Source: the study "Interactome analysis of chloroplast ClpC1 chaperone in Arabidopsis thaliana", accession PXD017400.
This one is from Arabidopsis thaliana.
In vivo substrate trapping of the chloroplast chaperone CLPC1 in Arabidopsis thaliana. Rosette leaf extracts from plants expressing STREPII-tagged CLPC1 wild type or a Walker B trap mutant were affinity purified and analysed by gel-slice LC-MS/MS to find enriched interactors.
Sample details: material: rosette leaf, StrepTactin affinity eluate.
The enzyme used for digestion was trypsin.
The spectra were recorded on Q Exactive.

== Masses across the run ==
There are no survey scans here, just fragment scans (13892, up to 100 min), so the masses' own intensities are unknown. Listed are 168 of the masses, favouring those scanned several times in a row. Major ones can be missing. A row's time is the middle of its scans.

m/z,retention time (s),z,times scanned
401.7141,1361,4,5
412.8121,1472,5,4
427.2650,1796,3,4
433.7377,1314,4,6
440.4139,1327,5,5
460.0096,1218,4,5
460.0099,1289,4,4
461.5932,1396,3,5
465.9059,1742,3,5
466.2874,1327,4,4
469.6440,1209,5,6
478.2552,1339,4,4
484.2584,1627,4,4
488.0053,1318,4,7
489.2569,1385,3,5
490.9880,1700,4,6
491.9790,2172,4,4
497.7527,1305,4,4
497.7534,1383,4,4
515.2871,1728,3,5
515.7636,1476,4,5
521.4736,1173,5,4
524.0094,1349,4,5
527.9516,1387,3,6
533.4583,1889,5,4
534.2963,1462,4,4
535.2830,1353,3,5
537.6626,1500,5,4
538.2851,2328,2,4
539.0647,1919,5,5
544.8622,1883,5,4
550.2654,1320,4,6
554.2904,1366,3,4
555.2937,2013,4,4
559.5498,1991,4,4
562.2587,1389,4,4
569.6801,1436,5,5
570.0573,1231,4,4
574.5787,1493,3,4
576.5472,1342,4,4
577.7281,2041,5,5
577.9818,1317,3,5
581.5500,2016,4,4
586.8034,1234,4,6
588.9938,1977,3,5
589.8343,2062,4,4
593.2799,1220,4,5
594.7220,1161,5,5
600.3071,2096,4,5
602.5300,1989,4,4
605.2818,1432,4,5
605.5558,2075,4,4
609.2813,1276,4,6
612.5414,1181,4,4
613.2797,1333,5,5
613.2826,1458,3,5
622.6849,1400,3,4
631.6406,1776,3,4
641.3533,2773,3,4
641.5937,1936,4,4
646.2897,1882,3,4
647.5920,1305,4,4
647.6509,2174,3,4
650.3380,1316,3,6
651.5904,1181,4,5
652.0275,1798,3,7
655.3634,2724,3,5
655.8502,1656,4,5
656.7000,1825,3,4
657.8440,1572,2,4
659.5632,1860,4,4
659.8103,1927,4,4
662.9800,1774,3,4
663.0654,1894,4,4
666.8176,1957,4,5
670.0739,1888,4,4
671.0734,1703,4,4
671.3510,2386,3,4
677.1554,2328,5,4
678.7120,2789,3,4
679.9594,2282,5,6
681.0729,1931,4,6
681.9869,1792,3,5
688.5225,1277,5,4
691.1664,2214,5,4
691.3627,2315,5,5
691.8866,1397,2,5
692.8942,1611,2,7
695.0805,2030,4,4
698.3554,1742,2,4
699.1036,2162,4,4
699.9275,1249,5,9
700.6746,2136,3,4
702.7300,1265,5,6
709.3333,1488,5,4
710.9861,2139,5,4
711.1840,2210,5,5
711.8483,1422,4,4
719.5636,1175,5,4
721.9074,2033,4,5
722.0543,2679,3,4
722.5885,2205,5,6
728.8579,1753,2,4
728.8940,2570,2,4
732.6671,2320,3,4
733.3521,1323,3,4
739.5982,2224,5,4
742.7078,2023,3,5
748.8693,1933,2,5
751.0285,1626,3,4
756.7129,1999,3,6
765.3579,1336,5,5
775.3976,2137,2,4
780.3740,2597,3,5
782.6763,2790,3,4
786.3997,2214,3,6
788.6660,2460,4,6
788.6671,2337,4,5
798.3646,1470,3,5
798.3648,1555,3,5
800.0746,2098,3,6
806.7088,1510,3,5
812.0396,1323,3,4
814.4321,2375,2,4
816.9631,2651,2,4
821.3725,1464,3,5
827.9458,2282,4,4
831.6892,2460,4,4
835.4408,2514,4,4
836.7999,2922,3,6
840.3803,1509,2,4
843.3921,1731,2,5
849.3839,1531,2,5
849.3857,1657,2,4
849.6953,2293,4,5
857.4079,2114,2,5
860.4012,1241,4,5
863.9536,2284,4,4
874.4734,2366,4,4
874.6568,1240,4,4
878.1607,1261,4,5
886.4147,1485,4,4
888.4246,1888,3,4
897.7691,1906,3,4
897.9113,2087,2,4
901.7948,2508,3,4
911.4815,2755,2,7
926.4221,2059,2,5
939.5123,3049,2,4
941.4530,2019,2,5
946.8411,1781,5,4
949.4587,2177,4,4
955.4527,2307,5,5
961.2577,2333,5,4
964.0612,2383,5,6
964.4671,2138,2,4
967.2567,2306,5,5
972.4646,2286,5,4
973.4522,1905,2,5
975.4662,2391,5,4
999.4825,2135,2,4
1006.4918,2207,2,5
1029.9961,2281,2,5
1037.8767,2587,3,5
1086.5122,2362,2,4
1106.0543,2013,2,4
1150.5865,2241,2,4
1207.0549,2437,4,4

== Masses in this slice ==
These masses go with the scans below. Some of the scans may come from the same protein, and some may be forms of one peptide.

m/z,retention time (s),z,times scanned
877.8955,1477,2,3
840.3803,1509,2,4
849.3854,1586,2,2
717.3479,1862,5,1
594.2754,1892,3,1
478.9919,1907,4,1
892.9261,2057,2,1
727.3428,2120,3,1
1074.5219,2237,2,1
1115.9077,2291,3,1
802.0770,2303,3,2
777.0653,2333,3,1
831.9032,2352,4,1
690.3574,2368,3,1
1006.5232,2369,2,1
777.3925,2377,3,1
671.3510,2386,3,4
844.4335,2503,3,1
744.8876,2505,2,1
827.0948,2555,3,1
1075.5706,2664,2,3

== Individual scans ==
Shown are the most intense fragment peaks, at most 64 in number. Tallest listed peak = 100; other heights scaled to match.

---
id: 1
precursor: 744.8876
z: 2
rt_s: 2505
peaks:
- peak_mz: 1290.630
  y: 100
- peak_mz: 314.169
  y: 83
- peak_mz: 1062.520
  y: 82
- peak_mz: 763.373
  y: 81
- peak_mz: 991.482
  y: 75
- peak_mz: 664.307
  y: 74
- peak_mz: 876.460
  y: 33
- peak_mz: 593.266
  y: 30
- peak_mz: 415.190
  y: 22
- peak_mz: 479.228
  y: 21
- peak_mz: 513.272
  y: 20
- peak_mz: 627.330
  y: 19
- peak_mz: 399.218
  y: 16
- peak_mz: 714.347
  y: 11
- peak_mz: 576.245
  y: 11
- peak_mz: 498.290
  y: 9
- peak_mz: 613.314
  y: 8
Likeliest peptide: VVDLADIVANNW[Dioxidation]K
Estimated confidence: probable
What each peak is:
| m/z | ion |
|---|---|
| 479.228 | y3 |
| 593.266 | y4 |
| 664.307 | y5 |
| 763.373 | y6 |
| 876.460 | y7 |
| 991.482 | y8 |
| 1062.520 | y9 |
| 1290.630 | y11 |
| 314.169 | b3 |
| 498.290 | b5 |
| 613.314 | b6 |
| 576.245 | y4-NH3 |

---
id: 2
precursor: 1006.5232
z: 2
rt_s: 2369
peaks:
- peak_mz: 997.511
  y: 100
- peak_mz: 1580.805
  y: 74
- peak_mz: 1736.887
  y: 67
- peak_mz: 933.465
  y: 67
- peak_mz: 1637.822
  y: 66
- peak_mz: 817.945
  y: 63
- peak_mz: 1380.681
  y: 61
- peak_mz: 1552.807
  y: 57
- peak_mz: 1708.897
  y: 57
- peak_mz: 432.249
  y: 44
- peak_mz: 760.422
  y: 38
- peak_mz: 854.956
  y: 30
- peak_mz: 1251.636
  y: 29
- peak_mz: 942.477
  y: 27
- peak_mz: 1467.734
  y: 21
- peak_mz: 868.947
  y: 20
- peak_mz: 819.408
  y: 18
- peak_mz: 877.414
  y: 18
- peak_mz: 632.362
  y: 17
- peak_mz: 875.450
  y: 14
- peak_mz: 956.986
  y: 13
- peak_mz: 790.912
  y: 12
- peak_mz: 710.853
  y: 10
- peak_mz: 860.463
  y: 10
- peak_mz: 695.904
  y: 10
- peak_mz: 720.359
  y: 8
Likeliest peptide: VYDDEVRKFVESLGVEK
Estimated confidence: secure
What each peak is:
| m/z | ion |
|---|---|
| 432.249 | y4 |
| 632.362 | y6 |
| 860.463 | y8 |
| 695.904 | y12(2+) |
| 760.422 | y13(2+) |
| 817.945 | y14(2+) |
| 875.450 | y15(2+) |
| 956.986 | y16(2+) |
| 877.414 | b7 |
| 1251.636 | b10 |
| 1380.681 | b11 |
| 1467.734 | b12 |
| 1580.805 | b13 |
| 790.912 | b13(2+) |
| 1637.822 | b14 |
| 819.408 | b14(2+) |
| 1736.887 | b15 |
| 868.947 | b15(2+) |
| 933.465 | b16(2+) |
| 1552.807 | a13 |
| 1708.897 | a15 |
| 997.511 | precursor-H2O(2+) |

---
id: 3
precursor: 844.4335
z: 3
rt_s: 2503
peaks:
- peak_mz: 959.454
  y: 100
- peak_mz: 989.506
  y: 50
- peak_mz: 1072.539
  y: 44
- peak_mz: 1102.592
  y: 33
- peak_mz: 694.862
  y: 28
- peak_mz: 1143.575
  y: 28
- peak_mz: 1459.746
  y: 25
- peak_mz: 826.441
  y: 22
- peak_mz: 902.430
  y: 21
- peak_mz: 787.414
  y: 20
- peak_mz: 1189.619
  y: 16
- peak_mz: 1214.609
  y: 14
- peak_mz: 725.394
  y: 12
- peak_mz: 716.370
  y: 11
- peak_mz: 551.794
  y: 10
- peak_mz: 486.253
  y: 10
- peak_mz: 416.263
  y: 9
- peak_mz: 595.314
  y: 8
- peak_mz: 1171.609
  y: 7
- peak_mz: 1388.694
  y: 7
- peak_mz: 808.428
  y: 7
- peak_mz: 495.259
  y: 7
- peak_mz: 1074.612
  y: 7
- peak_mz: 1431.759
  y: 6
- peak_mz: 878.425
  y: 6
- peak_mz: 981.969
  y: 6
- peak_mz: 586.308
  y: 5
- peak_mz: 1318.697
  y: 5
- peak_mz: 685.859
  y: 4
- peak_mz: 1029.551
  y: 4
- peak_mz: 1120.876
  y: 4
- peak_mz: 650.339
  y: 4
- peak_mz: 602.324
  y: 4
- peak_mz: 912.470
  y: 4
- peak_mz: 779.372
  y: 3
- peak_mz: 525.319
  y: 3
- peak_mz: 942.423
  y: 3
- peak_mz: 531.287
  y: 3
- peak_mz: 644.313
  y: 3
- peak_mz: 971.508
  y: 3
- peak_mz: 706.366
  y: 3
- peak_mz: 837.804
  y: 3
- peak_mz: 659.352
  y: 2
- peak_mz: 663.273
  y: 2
Likeliest peptide: [Formyl]-RVQLAETYLSQAALGDANADAIGR
Estimated confidence: favoured
What each peak is:
| m/z | ion |
|---|---|
| 416.263 | y4 |
| 531.287 | y5 |
| 602.324 | y6 |
| 716.370 | y7 |
| 787.414 | y8 |
| 902.430 | y9 |
| 959.454 | y10 |
| 1072.539 | y11 |
| 1143.575 | y12 |
| 1214.609 | y13 |
| 525.319 | b4 |
| 725.394 | b6 |
| 826.441 | b7 |
| 989.506 | b8 |
| 495.259 | b8(2+) |
| 1102.592 | b9 |
| 551.794 | b9(2+) |
| 1189.619 | b10 |
| 595.314 | b10(2+) |
| 659.352 | b11(2+) |
| 694.862 | b12(2+) |
| 1459.746 | b13 |
| 942.423 | y10-NH3 |
| 808.428 | b7-H2O |
| 971.508 | b8-H2O |
| 486.253 | b8-H2O(2+) |
| 1171.609 | b10-H2O |
| 586.308 | b10-H2O(2+) |
| 650.339 | b11-H2O(2+) |
| 685.859 | b12-H2O(2+) |
| 1431.759 | a13 |

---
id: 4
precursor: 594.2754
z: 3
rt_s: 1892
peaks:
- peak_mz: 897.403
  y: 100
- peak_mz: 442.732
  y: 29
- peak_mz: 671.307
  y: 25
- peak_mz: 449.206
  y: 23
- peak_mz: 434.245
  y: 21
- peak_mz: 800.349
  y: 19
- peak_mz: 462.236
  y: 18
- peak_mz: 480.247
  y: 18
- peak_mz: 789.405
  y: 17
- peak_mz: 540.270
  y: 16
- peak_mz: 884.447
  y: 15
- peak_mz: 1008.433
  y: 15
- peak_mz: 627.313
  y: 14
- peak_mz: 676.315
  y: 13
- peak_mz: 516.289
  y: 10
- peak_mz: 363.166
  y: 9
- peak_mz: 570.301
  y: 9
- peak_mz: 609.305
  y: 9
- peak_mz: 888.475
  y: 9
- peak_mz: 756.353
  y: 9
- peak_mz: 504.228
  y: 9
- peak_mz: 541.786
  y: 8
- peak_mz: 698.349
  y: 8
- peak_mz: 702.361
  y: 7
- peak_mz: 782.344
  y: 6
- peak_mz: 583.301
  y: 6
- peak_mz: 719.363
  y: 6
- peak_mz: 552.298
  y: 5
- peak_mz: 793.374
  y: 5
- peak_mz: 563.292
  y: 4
Likeliest peptide: EGPPVFEQPEMTYEK
Estimated confidence: secure
What each peak is:
| m/z | ion |
|---|---|
| 540.270 | y4 |
| 671.307 | y5 |
| 800.349 | y6 |
| 897.403 | y7 |
| 449.206 | y7(2+) |
| 480.247 | b5 |
| 627.313 | b6 |
| 756.353 | b7 |
| 782.344 | y6-H2O |
| 1008.433 | y8-NH3 |
| 504.228 | y8-H2O(2+) |
| 363.166 | b4-H2O |
| 462.236 | b5-H2O |
| 609.305 | b6-H2O |
| 698.349 | int PPVFEQ |

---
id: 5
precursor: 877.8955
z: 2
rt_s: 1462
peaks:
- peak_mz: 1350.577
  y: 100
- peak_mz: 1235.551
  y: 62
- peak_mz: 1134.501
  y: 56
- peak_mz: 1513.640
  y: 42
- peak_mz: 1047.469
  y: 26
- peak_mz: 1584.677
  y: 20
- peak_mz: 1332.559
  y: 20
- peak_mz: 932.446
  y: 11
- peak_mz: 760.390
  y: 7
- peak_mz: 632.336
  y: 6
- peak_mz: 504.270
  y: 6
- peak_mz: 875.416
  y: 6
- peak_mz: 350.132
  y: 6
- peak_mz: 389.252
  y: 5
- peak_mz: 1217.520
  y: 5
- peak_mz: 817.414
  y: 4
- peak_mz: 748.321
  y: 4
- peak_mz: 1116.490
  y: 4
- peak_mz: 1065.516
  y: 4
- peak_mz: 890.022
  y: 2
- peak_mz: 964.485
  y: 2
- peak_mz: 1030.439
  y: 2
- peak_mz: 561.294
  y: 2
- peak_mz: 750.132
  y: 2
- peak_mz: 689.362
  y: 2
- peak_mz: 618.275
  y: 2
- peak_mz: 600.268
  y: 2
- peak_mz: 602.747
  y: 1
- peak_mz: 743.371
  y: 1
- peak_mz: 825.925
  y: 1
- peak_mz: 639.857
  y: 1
Likeliest peptide: GLAYDTSDD[Carbamidomethyl]QQDITR
Estimated confidence: uncertain
Other candidates: GLAYDTSD[Carbamidomethyl]DQQDITR - outside chance; GLAYDTSDDQQD[Carbamidomethyl]ITR - outside chance
What each peak is (best match):
| m/z | ion |
|---|---|
| 389.252 | y3 |
| 632.336 | y5 |
| 760.390 | y6 |
| 932.446 | y7 |
| 1047.469 | y8 |
| 1134.501 | y9 |
| 1235.551 | y10 |
| 618.275 | y10(2+) |
| 1350.577 | y11 |
| 1513.640 | y12 |
| 1584.677 | y13 |
| 743.371 | y6-NH3 |
| 1030.439 | y8-NH3 |
| 1116.490 | y9-H2O |
| 1332.559 | y11-H2O |
| 748.321 | y12-H2O(2+) |
| 350.132 | int AYD |

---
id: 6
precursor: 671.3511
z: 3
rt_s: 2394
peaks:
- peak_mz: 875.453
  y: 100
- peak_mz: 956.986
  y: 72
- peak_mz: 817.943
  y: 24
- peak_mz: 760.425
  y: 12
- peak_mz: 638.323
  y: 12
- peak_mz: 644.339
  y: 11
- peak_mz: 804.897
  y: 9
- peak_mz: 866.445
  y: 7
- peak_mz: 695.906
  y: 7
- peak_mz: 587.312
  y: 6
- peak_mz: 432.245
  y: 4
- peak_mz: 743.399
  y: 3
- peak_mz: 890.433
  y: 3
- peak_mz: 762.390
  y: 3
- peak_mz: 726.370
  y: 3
The same neutral mass as scan 2, in a different charge state and at about the same time. The peaks in common include that scan's y4, y12(2+), y13(2+), y14(2+), y15(2+) and y16(2+).
Likeliest peptide: VYDDEVRKFVESLGVEK
Estimated confidence: probable
What each peak is:
| m/z | ion |
|---|---|
| 432.245 | y4 |
| 695.906 | y12(2+) |
| 760.425 | y13(2+) |
| 817.943 | y14(2+) |
| 875.453 | y15(2+) |
| 956.986 | y16(2+) |
| 638.323 | y16(3+) |
| 743.399 | y7-H2O |
| 866.445 | y15-H2O(2+) |

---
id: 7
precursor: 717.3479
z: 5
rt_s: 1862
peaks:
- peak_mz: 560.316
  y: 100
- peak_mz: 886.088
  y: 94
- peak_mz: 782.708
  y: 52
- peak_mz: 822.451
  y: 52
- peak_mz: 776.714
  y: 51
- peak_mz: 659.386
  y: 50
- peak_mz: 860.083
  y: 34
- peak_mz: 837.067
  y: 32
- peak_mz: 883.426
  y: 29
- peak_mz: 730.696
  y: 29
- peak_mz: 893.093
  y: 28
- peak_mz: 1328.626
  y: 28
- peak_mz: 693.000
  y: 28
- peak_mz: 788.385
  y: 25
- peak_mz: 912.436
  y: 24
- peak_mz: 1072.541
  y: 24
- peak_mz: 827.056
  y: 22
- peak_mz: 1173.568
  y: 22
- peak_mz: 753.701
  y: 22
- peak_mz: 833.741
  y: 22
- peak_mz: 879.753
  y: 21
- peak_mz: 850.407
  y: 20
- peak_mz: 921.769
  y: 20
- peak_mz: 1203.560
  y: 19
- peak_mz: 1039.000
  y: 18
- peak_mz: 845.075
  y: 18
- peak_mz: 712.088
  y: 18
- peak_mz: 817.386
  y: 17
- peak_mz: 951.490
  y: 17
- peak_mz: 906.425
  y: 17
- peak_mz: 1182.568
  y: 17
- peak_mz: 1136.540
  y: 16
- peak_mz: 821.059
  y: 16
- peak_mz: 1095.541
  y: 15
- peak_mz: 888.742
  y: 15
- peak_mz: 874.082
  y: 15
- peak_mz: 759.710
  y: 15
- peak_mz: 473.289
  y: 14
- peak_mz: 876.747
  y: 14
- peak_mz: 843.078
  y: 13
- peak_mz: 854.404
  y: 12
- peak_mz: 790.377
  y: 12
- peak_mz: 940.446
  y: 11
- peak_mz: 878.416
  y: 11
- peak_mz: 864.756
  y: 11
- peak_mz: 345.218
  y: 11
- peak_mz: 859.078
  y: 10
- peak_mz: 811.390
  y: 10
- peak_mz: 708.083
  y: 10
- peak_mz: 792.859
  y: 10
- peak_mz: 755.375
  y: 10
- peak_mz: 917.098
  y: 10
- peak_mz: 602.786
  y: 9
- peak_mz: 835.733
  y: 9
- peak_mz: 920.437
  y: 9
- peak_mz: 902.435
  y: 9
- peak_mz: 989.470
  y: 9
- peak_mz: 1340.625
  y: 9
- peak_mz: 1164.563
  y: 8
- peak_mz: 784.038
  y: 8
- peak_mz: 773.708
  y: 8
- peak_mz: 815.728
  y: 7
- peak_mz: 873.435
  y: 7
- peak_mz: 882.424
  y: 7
Likeliest peptide: GKGM[Oxidation]VDSVFQAPMGTGTH[Carbamidomethyl]HAVLSSYEYVSQGLR
Estimated confidence: outside chance
Other candidates: GKGM[Oxidation]VDSVFQAPMGTGTHH[Carbamidomethyl]AVLSSYEYVSQGLR - outside chance; GKGM[Oxidation]VDSVFQAPM[Carbamidomethyl]GTGTHHAVLSSYEYVSQGLR - outside chance
What each peak is (best match):
| m/z | ion |
|---|---|
| 345.218 | y3 |
| 473.289 | y4 |
| 560.316 | y5 |
| 659.386 | y6 |
| 822.451 | y7 |
| 951.490 | y8 |
| 784.038 | y21(3+) |
| 790.377 | b8 |
| 1136.540 | b11 |
| 1072.541 | y19-H2O(2+) |
| 1182.568 | b23-H2O(2+) |

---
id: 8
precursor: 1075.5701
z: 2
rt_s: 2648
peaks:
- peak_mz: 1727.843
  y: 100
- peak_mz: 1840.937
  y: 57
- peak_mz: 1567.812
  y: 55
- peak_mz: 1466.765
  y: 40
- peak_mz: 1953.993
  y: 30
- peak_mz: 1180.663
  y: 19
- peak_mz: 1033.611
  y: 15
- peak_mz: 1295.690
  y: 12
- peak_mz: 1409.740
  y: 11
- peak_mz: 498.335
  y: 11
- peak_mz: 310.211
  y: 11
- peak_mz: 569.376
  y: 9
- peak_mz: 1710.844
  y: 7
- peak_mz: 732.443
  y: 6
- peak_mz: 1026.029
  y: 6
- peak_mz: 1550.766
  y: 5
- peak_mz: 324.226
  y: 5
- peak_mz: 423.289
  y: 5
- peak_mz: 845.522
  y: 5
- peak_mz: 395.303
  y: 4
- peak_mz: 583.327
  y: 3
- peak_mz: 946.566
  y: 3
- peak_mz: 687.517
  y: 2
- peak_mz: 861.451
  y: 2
Likeliest peptide: VPIIC[Carbamidomethyl]TGNDFSTLYAPLIR
Estimated confidence: secure
What each peak is:
| m/z | ion |
|---|---|
| 498.335 | y4 |
| 569.376 | y5 |
| 732.443 | y6 |
| 845.522 | y7 |
| 946.566 | y8 |
| 1033.611 | y9 |
| 1180.663 | y10 |
| 1295.690 | y11 |
| 1409.740 | y12 |
| 1466.765 | y13 |
| 1567.812 | y14 |
| 1727.843 | y15 |
| 1840.937 | y16 |
| 1953.993 | y17 |
| 1026.029 | y18(2+) |
| 310.211 | b3 |
| 423.289 | b4 |
| 583.327 | b5 |
| 1550.766 | y14-NH3 |
| 1710.844 | y15-NH3 |
| 395.303 | a4 |
| 324.226 | int PII |

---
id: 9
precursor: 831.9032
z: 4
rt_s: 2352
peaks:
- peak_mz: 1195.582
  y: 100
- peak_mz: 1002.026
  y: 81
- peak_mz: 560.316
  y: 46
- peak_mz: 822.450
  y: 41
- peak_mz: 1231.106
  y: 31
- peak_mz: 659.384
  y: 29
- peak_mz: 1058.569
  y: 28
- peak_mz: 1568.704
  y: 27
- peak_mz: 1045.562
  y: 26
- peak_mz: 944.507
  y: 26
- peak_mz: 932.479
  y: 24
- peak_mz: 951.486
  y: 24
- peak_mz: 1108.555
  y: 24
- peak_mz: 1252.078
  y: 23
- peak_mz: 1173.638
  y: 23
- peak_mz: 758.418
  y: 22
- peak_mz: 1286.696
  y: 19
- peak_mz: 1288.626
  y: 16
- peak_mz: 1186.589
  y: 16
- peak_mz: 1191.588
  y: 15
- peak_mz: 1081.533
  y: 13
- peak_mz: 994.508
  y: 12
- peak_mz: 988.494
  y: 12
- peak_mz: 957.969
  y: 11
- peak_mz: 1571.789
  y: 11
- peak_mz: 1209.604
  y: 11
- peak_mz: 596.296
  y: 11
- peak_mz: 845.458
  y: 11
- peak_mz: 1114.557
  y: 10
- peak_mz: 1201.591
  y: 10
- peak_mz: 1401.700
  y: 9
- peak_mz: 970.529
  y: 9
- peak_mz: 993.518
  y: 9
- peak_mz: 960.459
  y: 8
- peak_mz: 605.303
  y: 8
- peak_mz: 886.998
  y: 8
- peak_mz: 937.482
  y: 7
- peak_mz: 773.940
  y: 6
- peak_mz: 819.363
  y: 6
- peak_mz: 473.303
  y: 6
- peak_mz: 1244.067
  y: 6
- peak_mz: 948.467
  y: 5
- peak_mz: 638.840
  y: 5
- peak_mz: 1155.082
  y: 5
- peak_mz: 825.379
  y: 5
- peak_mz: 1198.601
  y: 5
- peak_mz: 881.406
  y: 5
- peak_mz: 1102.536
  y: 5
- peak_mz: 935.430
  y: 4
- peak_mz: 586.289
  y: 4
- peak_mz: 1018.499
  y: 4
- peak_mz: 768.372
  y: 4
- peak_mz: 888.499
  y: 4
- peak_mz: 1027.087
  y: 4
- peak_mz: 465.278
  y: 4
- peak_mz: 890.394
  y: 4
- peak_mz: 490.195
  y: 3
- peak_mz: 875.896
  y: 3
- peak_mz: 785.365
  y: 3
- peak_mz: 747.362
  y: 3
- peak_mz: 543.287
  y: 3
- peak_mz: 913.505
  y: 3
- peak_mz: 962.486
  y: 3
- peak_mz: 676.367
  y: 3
Likeliest peptide: GMVDSVFQAPMGTGTHHAVLSSYEYVSQGLR
Estimated confidence: probable
What each peak is:
| m/z | ion |
|---|---|
| 560.316 | y5 |
| 659.384 | y6 |
| 822.450 | y7 |
| 951.486 | y8 |
| 1114.557 | y9 |
| 1201.591 | y10 |
| 1288.626 | y11 |
| 1401.700 | y12 |
| 1571.789 | y14 |
| 1081.533 | y20(2+) |
| 1195.582 | y22(2+) |
| 1231.106 | y23(2+) |
| 490.195 | b5 |
| 935.430 | b9 |
| 1252.078 | b24(2+) |
| 543.287 | y5-NH3 |
| 1186.589 | y22-H2O(2+) |

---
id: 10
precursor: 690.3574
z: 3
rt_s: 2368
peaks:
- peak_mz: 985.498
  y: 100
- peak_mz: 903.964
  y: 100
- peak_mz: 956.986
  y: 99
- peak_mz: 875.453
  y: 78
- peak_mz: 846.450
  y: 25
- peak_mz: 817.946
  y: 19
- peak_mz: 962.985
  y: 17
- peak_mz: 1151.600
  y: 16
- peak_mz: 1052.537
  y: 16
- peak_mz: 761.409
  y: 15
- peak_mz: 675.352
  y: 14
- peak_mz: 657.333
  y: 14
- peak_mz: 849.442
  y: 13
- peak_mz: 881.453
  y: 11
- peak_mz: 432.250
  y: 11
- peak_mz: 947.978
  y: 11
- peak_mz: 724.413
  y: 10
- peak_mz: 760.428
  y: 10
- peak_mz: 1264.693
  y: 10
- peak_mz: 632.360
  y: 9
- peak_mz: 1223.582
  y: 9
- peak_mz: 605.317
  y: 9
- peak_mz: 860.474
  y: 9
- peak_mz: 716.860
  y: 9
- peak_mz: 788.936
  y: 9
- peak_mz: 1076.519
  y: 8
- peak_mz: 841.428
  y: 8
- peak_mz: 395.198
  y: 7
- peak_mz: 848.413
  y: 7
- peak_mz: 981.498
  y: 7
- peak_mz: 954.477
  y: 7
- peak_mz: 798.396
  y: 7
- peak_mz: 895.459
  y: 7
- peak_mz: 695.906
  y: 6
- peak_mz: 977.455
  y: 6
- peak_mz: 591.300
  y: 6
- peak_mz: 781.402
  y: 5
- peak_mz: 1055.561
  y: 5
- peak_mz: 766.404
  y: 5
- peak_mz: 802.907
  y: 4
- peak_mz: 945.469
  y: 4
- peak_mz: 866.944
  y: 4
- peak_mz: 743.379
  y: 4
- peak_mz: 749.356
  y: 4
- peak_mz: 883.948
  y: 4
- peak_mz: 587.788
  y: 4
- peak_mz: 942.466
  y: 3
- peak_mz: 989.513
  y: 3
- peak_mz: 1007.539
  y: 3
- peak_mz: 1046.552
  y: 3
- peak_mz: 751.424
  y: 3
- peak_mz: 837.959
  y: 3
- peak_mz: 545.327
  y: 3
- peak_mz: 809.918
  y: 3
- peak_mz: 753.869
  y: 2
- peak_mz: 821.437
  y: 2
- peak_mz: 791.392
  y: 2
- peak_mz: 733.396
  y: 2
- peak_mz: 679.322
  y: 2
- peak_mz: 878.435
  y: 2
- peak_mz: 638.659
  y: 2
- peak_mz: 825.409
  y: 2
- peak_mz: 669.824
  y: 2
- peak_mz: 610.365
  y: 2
Likeliest peptide: VYDDEVRK[Carbamidomethyl]FVESLGVEK
Estimated confidence: outside chance
Other candidates: VYDDE[Carbamidomethyl]VRKFVESLGVEK - outside chance; VYDD[Carbamidomethyl]EVRKFVESLGVEK - outside chance; [Carbamidomethyl]-VYDDEVRKFVESLGVEK - outside chance
What each peak is (best match):
| m/z | ion |
|---|---|
| 432.250 | y4 |
| 545.327 | y5 |
| 632.360 | y6 |
| 761.409 | y7 |
| 860.474 | y8 |
| 1007.539 | y9 |
| 724.413 | y12(2+) |
| 788.936 | y13(2+) |
| 846.450 | y14(2+) |
| 903.964 | y15(2+) |
| 985.498 | y16(2+) |
| 657.333 | y16(3+) |
| 743.379 | y7-H2O |
| 989.513 | y9-H2O |
| 895.459 | y15-NH3(2+) |
| 753.869 | b12-H2O(2+) |

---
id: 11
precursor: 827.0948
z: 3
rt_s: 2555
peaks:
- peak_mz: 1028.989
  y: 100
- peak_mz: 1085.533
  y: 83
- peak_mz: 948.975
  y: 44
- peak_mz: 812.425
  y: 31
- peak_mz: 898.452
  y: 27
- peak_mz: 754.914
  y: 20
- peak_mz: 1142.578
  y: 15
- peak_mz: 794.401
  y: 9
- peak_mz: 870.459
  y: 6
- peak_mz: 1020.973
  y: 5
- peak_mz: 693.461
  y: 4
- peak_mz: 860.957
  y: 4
Likeliest peptide: VPIIC[Carbamidomethyl]TGN[Deamidated]DFSTLYAPLIRDGR
Estimated confidence: probable
What each peak is:
| m/z | ion |
|---|---|
| 754.914 | y13(2+) |
| 812.425 | y14(2+) |
| 898.452 | y16(2+) |
| 948.975 | y17(2+) |
| 1028.989 | y18(2+) |
| 1085.533 | y19(2+) |

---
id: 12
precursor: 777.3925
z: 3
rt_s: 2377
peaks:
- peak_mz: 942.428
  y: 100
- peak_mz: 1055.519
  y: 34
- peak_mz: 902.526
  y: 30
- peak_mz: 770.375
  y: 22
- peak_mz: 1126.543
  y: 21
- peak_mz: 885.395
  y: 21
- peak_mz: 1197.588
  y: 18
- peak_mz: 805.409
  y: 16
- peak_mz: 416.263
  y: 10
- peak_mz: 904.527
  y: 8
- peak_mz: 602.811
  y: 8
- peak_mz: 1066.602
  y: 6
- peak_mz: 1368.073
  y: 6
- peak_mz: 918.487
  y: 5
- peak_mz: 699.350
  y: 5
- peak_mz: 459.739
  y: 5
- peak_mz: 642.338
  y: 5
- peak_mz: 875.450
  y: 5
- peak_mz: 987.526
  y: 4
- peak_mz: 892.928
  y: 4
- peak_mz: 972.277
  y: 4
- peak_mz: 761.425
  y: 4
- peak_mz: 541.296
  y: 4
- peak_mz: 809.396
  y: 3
Likeliest peptide: VQLAETYLSQAALGDAN[Ammonia-loss]ADAIGR
Estimated confidence: favoured
What each peak is:
| m/z | ion |
|---|---|
| 416.263 | y4 |
| 699.350 | y7 |
| 770.375 | y8 |
| 885.395 | y9 |
| 942.428 | y10 |
| 1055.519 | y11 |
| 1126.543 | y12 |
| 1197.588 | y13 |
| 541.296 | b5 |
| 642.338 | b6 |
| 805.409 | b7 |
| 918.487 | b8 |
| 987.526 | b9-H2O |

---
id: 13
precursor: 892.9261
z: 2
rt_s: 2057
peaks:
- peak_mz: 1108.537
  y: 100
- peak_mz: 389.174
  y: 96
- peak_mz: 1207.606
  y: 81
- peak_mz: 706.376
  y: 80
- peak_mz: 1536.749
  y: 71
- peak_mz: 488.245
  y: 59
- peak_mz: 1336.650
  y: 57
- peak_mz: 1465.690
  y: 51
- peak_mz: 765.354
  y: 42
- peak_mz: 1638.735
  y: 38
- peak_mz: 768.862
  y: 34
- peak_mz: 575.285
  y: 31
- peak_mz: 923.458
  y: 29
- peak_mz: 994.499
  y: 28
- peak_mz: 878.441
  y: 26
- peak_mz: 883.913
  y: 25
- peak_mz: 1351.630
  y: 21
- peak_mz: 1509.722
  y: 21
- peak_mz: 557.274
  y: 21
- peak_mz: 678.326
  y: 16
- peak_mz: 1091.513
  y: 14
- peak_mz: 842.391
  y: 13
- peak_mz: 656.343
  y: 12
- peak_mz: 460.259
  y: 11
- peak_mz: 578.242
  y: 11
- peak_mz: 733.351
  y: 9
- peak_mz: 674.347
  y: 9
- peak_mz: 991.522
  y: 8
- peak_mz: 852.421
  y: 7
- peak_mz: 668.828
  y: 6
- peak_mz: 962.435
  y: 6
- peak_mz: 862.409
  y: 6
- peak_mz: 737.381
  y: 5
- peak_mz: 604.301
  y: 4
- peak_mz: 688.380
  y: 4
Likeliest peptide: TFAEEVNAAFRDSAEK
Estimated confidence: secure
What each peak is:
| m/z | ion |
|---|---|
| 852.421 | y7 |
| 923.458 | y8 |
| 994.499 | y9 |
| 1108.537 | y10 |
| 1207.606 | y11 |
| 604.301 | y11(2+) |
| 1336.650 | y12 |
| 668.828 | y12(2+) |
| 1465.690 | y13 |
| 733.351 | y13(2+) |
| 1536.749 | y14 |
| 768.862 | y14(2+) |
| 842.391 | y15(2+) |
| 578.242 | b5 |
| 1351.630 | b12 |
| 1638.735 | b15 |
| 1091.513 | y10-NH3 |
| 883.913 | precursor-H2O(2+) |

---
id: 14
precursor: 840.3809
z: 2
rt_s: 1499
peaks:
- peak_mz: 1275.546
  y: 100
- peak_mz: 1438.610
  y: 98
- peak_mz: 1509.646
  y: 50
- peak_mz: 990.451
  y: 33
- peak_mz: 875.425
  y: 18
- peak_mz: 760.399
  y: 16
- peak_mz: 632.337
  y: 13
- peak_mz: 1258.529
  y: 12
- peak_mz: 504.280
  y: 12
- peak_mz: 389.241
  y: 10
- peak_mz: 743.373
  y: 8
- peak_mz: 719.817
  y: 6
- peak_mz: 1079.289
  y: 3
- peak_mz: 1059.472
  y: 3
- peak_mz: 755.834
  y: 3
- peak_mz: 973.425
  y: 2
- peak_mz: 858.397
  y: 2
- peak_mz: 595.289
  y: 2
Likeliest peptide: GLAYD[Dehydrated]TSDDQQDITR
Estimated confidence: uncertain
Other candidates: GLAYDTS[Dehydrated]DDQQDITR - outside chance; GLAYDT[Dehydrated]SDDQQDITR - outside chance
What each peak is (best match):
| m/z | ion |
|---|---|
| 504.280 | y4 |
| 632.337 | y5 |
| 760.399 | y6 |
| 875.425 | y7 |
| 990.451 | y8 |
| 1275.546 | y11 |
| 1438.610 | y12 |
| 1509.646 | y13 |
| 743.373 | y6-NH3 |
| 858.397 | y7-NH3 |
| 973.425 | y8-NH3 |
| 1059.472 | y9-H2O |
| 1258.529 | y11-NH3 |

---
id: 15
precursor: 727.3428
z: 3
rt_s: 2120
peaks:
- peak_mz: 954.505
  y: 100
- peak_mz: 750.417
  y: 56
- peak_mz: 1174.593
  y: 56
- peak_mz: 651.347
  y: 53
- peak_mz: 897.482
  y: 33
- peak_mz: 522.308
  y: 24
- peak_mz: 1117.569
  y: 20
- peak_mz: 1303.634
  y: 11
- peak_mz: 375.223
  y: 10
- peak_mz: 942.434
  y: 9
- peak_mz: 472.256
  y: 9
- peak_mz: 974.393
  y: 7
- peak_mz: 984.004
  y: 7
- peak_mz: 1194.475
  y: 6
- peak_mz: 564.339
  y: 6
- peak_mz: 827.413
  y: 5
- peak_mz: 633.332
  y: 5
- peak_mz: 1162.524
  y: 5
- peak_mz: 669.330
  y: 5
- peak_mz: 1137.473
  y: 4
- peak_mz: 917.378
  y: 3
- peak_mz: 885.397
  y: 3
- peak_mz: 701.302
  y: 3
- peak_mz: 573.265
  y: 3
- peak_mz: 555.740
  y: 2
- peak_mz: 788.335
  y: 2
Likeliest peptide: none found

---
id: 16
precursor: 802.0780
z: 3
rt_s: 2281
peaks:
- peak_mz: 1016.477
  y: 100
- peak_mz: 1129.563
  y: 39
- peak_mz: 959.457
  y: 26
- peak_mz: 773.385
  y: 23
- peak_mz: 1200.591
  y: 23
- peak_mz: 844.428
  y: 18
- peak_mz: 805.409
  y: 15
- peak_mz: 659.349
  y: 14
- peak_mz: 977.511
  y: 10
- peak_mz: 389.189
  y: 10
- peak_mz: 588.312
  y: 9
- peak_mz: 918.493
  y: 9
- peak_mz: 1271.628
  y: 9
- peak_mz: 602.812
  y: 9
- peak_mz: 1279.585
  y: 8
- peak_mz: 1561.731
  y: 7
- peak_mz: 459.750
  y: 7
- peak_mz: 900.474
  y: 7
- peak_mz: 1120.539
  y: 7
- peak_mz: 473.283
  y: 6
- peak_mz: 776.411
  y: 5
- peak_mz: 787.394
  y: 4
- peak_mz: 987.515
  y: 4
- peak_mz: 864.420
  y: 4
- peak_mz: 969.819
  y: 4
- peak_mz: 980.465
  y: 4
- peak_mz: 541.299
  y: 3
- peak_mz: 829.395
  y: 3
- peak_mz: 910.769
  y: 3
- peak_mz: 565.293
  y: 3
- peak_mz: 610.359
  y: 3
Likeliest peptide: VQLAETYLSQAALGDANAD[Carbamidomethyl]AIGR
Estimated confidence: outside chance
What each peak is:
| m/z | ion |
|---|---|
| 588.312 | y5 |
| 659.349 | y6 |
| 773.385 | y7 |
| 844.428 | y8 |
| 959.457 | y9 |
| 1016.477 | y10 |
| 1129.563 | y11 |
| 1200.591 | y12 |
| 1271.628 | y13 |
| 541.299 | b5 |
| 805.409 | b7 |
| 918.493 | b8 |
| 787.394 | b7-H2O |
| 900.474 | b8-H2O |
| 987.515 | b9-H2O |

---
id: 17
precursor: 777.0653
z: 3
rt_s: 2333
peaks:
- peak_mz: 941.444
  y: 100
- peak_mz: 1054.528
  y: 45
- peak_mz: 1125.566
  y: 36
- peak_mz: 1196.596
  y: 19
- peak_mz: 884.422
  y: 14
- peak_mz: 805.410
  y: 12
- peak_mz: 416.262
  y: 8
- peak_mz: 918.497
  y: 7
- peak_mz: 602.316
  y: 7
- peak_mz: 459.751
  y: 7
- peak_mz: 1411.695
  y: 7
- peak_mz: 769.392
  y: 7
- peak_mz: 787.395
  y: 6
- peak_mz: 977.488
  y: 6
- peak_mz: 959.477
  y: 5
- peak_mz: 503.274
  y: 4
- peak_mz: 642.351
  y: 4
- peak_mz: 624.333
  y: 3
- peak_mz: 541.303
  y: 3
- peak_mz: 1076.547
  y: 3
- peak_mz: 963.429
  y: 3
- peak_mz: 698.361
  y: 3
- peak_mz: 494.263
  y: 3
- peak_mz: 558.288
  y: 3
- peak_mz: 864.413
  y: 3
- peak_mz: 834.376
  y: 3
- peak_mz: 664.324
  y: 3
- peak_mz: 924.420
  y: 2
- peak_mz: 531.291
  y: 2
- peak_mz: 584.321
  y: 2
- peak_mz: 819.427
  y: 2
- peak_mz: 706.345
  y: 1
Likeliest peptide: VQLAETYLSQAALGDANAD[Dehydrated]AIGR
Estimated confidence: uncertain
Other candidates: VQLAETYLSQAALGD[Dehydrated]ANADAIGR - outside chance
What each peak is (best match):
| m/z | ion |
|---|---|
| 416.262 | y4 |
| 584.321 | y6 |
| 698.361 | y7 |
| 769.392 | y8 |
| 884.422 | y9 |
| 941.444 | y10 |
| 1054.528 | y11 |
| 1125.566 | y12 |
| 1196.596 | y13 |
| 1411.695 | y15 |
| 706.345 | y15(2+) |
| 959.477 | y19(2+) |
| 541.303 | b5 |
| 642.351 | b6 |
| 805.410 | b7 |
| 918.497 | b8 |
| 924.420 | y10-NH3 |
| 624.333 | b6-H2O |
| 787.395 | b7-H2O |

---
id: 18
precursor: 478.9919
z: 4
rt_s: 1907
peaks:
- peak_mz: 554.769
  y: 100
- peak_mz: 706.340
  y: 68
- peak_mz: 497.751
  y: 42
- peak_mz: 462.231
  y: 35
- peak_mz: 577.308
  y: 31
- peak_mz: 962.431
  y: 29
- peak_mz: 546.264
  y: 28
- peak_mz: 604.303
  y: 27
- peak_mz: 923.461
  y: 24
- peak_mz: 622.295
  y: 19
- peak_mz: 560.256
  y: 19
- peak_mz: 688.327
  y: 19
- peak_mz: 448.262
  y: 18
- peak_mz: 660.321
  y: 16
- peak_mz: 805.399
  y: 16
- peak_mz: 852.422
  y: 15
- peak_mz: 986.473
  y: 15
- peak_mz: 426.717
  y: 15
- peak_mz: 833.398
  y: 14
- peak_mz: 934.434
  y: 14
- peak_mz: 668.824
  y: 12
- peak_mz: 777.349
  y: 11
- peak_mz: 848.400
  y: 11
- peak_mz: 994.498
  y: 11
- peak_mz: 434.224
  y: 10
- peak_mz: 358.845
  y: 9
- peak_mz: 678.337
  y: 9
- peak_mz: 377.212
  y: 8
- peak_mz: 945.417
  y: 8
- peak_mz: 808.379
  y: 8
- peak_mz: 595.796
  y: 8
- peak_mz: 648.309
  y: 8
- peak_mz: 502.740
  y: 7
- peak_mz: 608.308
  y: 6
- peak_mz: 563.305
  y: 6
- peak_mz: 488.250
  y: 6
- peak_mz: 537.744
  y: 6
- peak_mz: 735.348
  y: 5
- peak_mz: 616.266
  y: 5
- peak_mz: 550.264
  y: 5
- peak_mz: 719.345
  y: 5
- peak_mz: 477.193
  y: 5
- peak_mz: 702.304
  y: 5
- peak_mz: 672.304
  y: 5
Relative to scan 13, the neutral mass is about 128.10 Da heavier. Recurring here: scan 13's y7, y8, y9, y11(2+) and y12(2+). Shifted by that mass: that scan's b5 to 706.340 (b6 here).
Likeliest peptide: KTFAEEVNAAFRDSAEK
Estimated confidence: secure
What each peak is:
| m/z | ion |
|---|---|
| 434.224 | y4 |
| 852.422 | y7 |
| 426.717 | y7(2+) |
| 923.461 | y8 |
| 462.231 | y8(2+) |
| 994.498 | y9 |
| 497.751 | y9(2+) |
| 554.769 | y10(2+) |
| 604.303 | y11(2+) |
| 668.824 | y12(2+) |
| 377.212 | b3 |
| 448.262 | b4 |
| 577.308 | b5 |
| 706.340 | b6 |
| 805.399 | b7 |
| 546.264 | y10-NH3(2+) |
| 660.321 | y12-NH3(2+) |
| 833.398 | y15-H2O(2+) |
| 688.327 | b6-H2O |
| 595.796 | b11-H2O(2+) |

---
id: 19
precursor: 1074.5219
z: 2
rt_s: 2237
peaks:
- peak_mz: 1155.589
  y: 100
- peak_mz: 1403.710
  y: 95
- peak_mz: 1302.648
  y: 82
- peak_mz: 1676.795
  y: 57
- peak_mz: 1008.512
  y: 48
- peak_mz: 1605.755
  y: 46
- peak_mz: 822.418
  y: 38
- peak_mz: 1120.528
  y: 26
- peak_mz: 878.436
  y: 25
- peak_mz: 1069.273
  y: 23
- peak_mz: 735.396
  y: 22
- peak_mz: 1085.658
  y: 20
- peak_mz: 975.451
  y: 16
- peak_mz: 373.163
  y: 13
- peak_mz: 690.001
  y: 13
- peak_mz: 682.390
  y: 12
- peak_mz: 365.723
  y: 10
Likeliest peptide: AVATEADSTFFSVSSSDLVSK
Estimated confidence: probable
What each peak is:
| m/z | ion |
|---|---|
| 735.396 | y7 |
| 822.418 | y8 |
| 1008.512 | y10 |
| 1155.589 | y11 |
| 1302.648 | y12 |
| 1403.710 | y13 |
| 1605.755 | y15 |
| 1676.795 | y16 |
| 975.451 | b10-H2O |

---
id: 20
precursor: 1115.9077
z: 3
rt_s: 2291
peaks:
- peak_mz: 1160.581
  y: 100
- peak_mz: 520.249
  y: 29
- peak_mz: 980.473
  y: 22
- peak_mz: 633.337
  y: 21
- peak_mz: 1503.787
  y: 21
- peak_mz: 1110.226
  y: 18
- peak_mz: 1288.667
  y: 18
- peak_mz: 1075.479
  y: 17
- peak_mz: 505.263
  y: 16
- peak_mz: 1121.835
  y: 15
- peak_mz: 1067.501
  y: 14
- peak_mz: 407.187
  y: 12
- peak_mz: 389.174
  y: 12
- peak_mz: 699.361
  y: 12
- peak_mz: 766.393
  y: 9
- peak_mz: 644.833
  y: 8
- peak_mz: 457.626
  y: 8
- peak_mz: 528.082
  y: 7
Likeliest peptide: [Gln->pyro-Glu]-QASHLLKYDSTLGIFDADVKPSGETAISVDGK
Estimated confidence: uncertain
What each peak is:
| m/z | ion |
|---|---|
| 505.263 | y5 |
| 1160.581 | y12 |
| 1288.667 | y13 |
| 644.833 | y13(2+) |
| 520.249 | b5 |
| 633.337 | b6 |
| 699.361 | b13(2+) |
| 1110.226 | precursor-NH3(3+) |

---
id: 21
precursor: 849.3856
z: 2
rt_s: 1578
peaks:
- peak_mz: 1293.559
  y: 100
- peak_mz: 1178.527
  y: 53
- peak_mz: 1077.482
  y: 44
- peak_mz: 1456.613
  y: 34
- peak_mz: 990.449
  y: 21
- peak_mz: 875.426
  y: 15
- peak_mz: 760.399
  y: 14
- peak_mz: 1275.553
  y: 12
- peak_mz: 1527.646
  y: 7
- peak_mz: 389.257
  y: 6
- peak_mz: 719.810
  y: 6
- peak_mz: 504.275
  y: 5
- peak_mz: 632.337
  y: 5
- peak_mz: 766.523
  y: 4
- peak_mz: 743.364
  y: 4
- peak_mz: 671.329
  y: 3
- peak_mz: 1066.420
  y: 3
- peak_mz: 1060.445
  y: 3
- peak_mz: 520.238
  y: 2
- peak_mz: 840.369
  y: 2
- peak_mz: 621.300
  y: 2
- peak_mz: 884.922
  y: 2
Likeliest peptide: GLAYDTSDDQQDITR
Estimated confidence: secure
What each peak is:
| m/z | ion |
|---|---|
| 389.257 | y3 |
| 504.275 | y4 |
| 632.337 | y5 |
| 760.399 | y6 |
| 875.426 | y7 |
| 990.449 | y8 |
| 1077.482 | y9 |
| 1178.527 | y10 |
| 1293.559 | y11 |
| 1456.613 | y12 |
| 1527.646 | y13 |
| 520.238 | b5 |
| 621.300 | b6 |
| 1066.420 | b10 |
| 743.364 | y6-NH3 |
| 1060.445 | y9-NH3 |
| 1275.553 | y11-H2O |
| 719.810 | y12-H2O(2+) |
| 840.369 | precursor-H2O(2+) |

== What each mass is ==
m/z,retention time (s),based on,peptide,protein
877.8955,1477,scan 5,GLAYDTSDD[Carbamidomethyl]QQDITR (only a guess),"RCA, if the peptide is right"
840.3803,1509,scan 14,GLAYD[Dehydrated]TSDDQQDITR (site uncertain),RCA
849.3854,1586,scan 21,GLAYDTSDDQQDITR,RCA
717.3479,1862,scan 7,GKGM[Oxidation]VDSVFQAPMGTGTH[Carbamidomethyl]HAVLSSYEYVSQGLR (only a guess),"RCA, if the peptide is right"
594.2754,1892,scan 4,EGPPVFEQPEMTYEK,RCA
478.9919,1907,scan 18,KTFAEEVNAAFRDSAEK,GAPA1
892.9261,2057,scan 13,TFAEEVNAAFRDSAEK,GAPA1
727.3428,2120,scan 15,not assigned,-
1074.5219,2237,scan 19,AVATEADSTFFSVSSSDLVSK,SKD1
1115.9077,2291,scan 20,[Gln->pyro-Glu]-QASHLLKYDSTLGIFDADVKPSGETAISVDGK (uncertain),"GAPA1, if the peptide is right"
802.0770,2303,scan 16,VQLAETYLSQAALGDANAD[Carbamidomethyl]AIGR (only a guess),"RCA, if the peptide is right"
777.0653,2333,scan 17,VQLAETYLSQAALGDANAD[Dehydrated]AIGR (only a guess),"RCA, if the peptide is right"
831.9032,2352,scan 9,GMVDSVFQAPMGTGTHHAVLSSYEYVSQGLR,RCA
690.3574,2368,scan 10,VYDDEVRK[Carbamidomethyl]FVESLGVEK (only a guess),"RCA, if the peptide is right"
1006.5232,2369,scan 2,VYDDEVRKFVESLGVEK,RCA
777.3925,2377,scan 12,VQLAETYLSQAALGDAN[Ammonia-loss]ADAIGR (uncertain),"RCA, if the peptide is right"
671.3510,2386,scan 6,VYDDEVRKFVESLGVEK,RCA
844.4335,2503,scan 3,[Formyl]-RVQLAETYLSQAALGDANADAIGR (uncertain),"RCA, if the peptide is right"
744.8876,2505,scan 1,VVDLADIVANNW[Dioxidation]K,GAPA1 (or a close relative)
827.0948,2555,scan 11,VPIIC[Carbamidomethyl]TGN[Deamidated]DFSTLYAPLIRDGR,RCA
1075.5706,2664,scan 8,VPIIC[Carbamidomethyl]TGNDFSTLYAPLIR,RCA

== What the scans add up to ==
- Scans 1, 13 and 18: 3 peptides of Glyceraldehyde-3-phosphate dehydrogenase GAPA1, chloroplastic (GAPA1, P25856). These scans cover residues 312-328 and 384-396 of its 396 residues. 1 of the peptides could also come from a close relative. Scan 20 may belong here too.
- Scans 2, 4, 6, 8, 9, 11, 14 and 21: 6 peptides of Ribulose bisphosphate carboxylase/oxygenase activase, chloroplastic (RCA, P10896). These scans cover residues 73-87, 90-120, 278-299, 352-368 and 378-392 of its 474 residues. Scans 3, 5, 7, 10, 12, 16 and 17 may belong here too.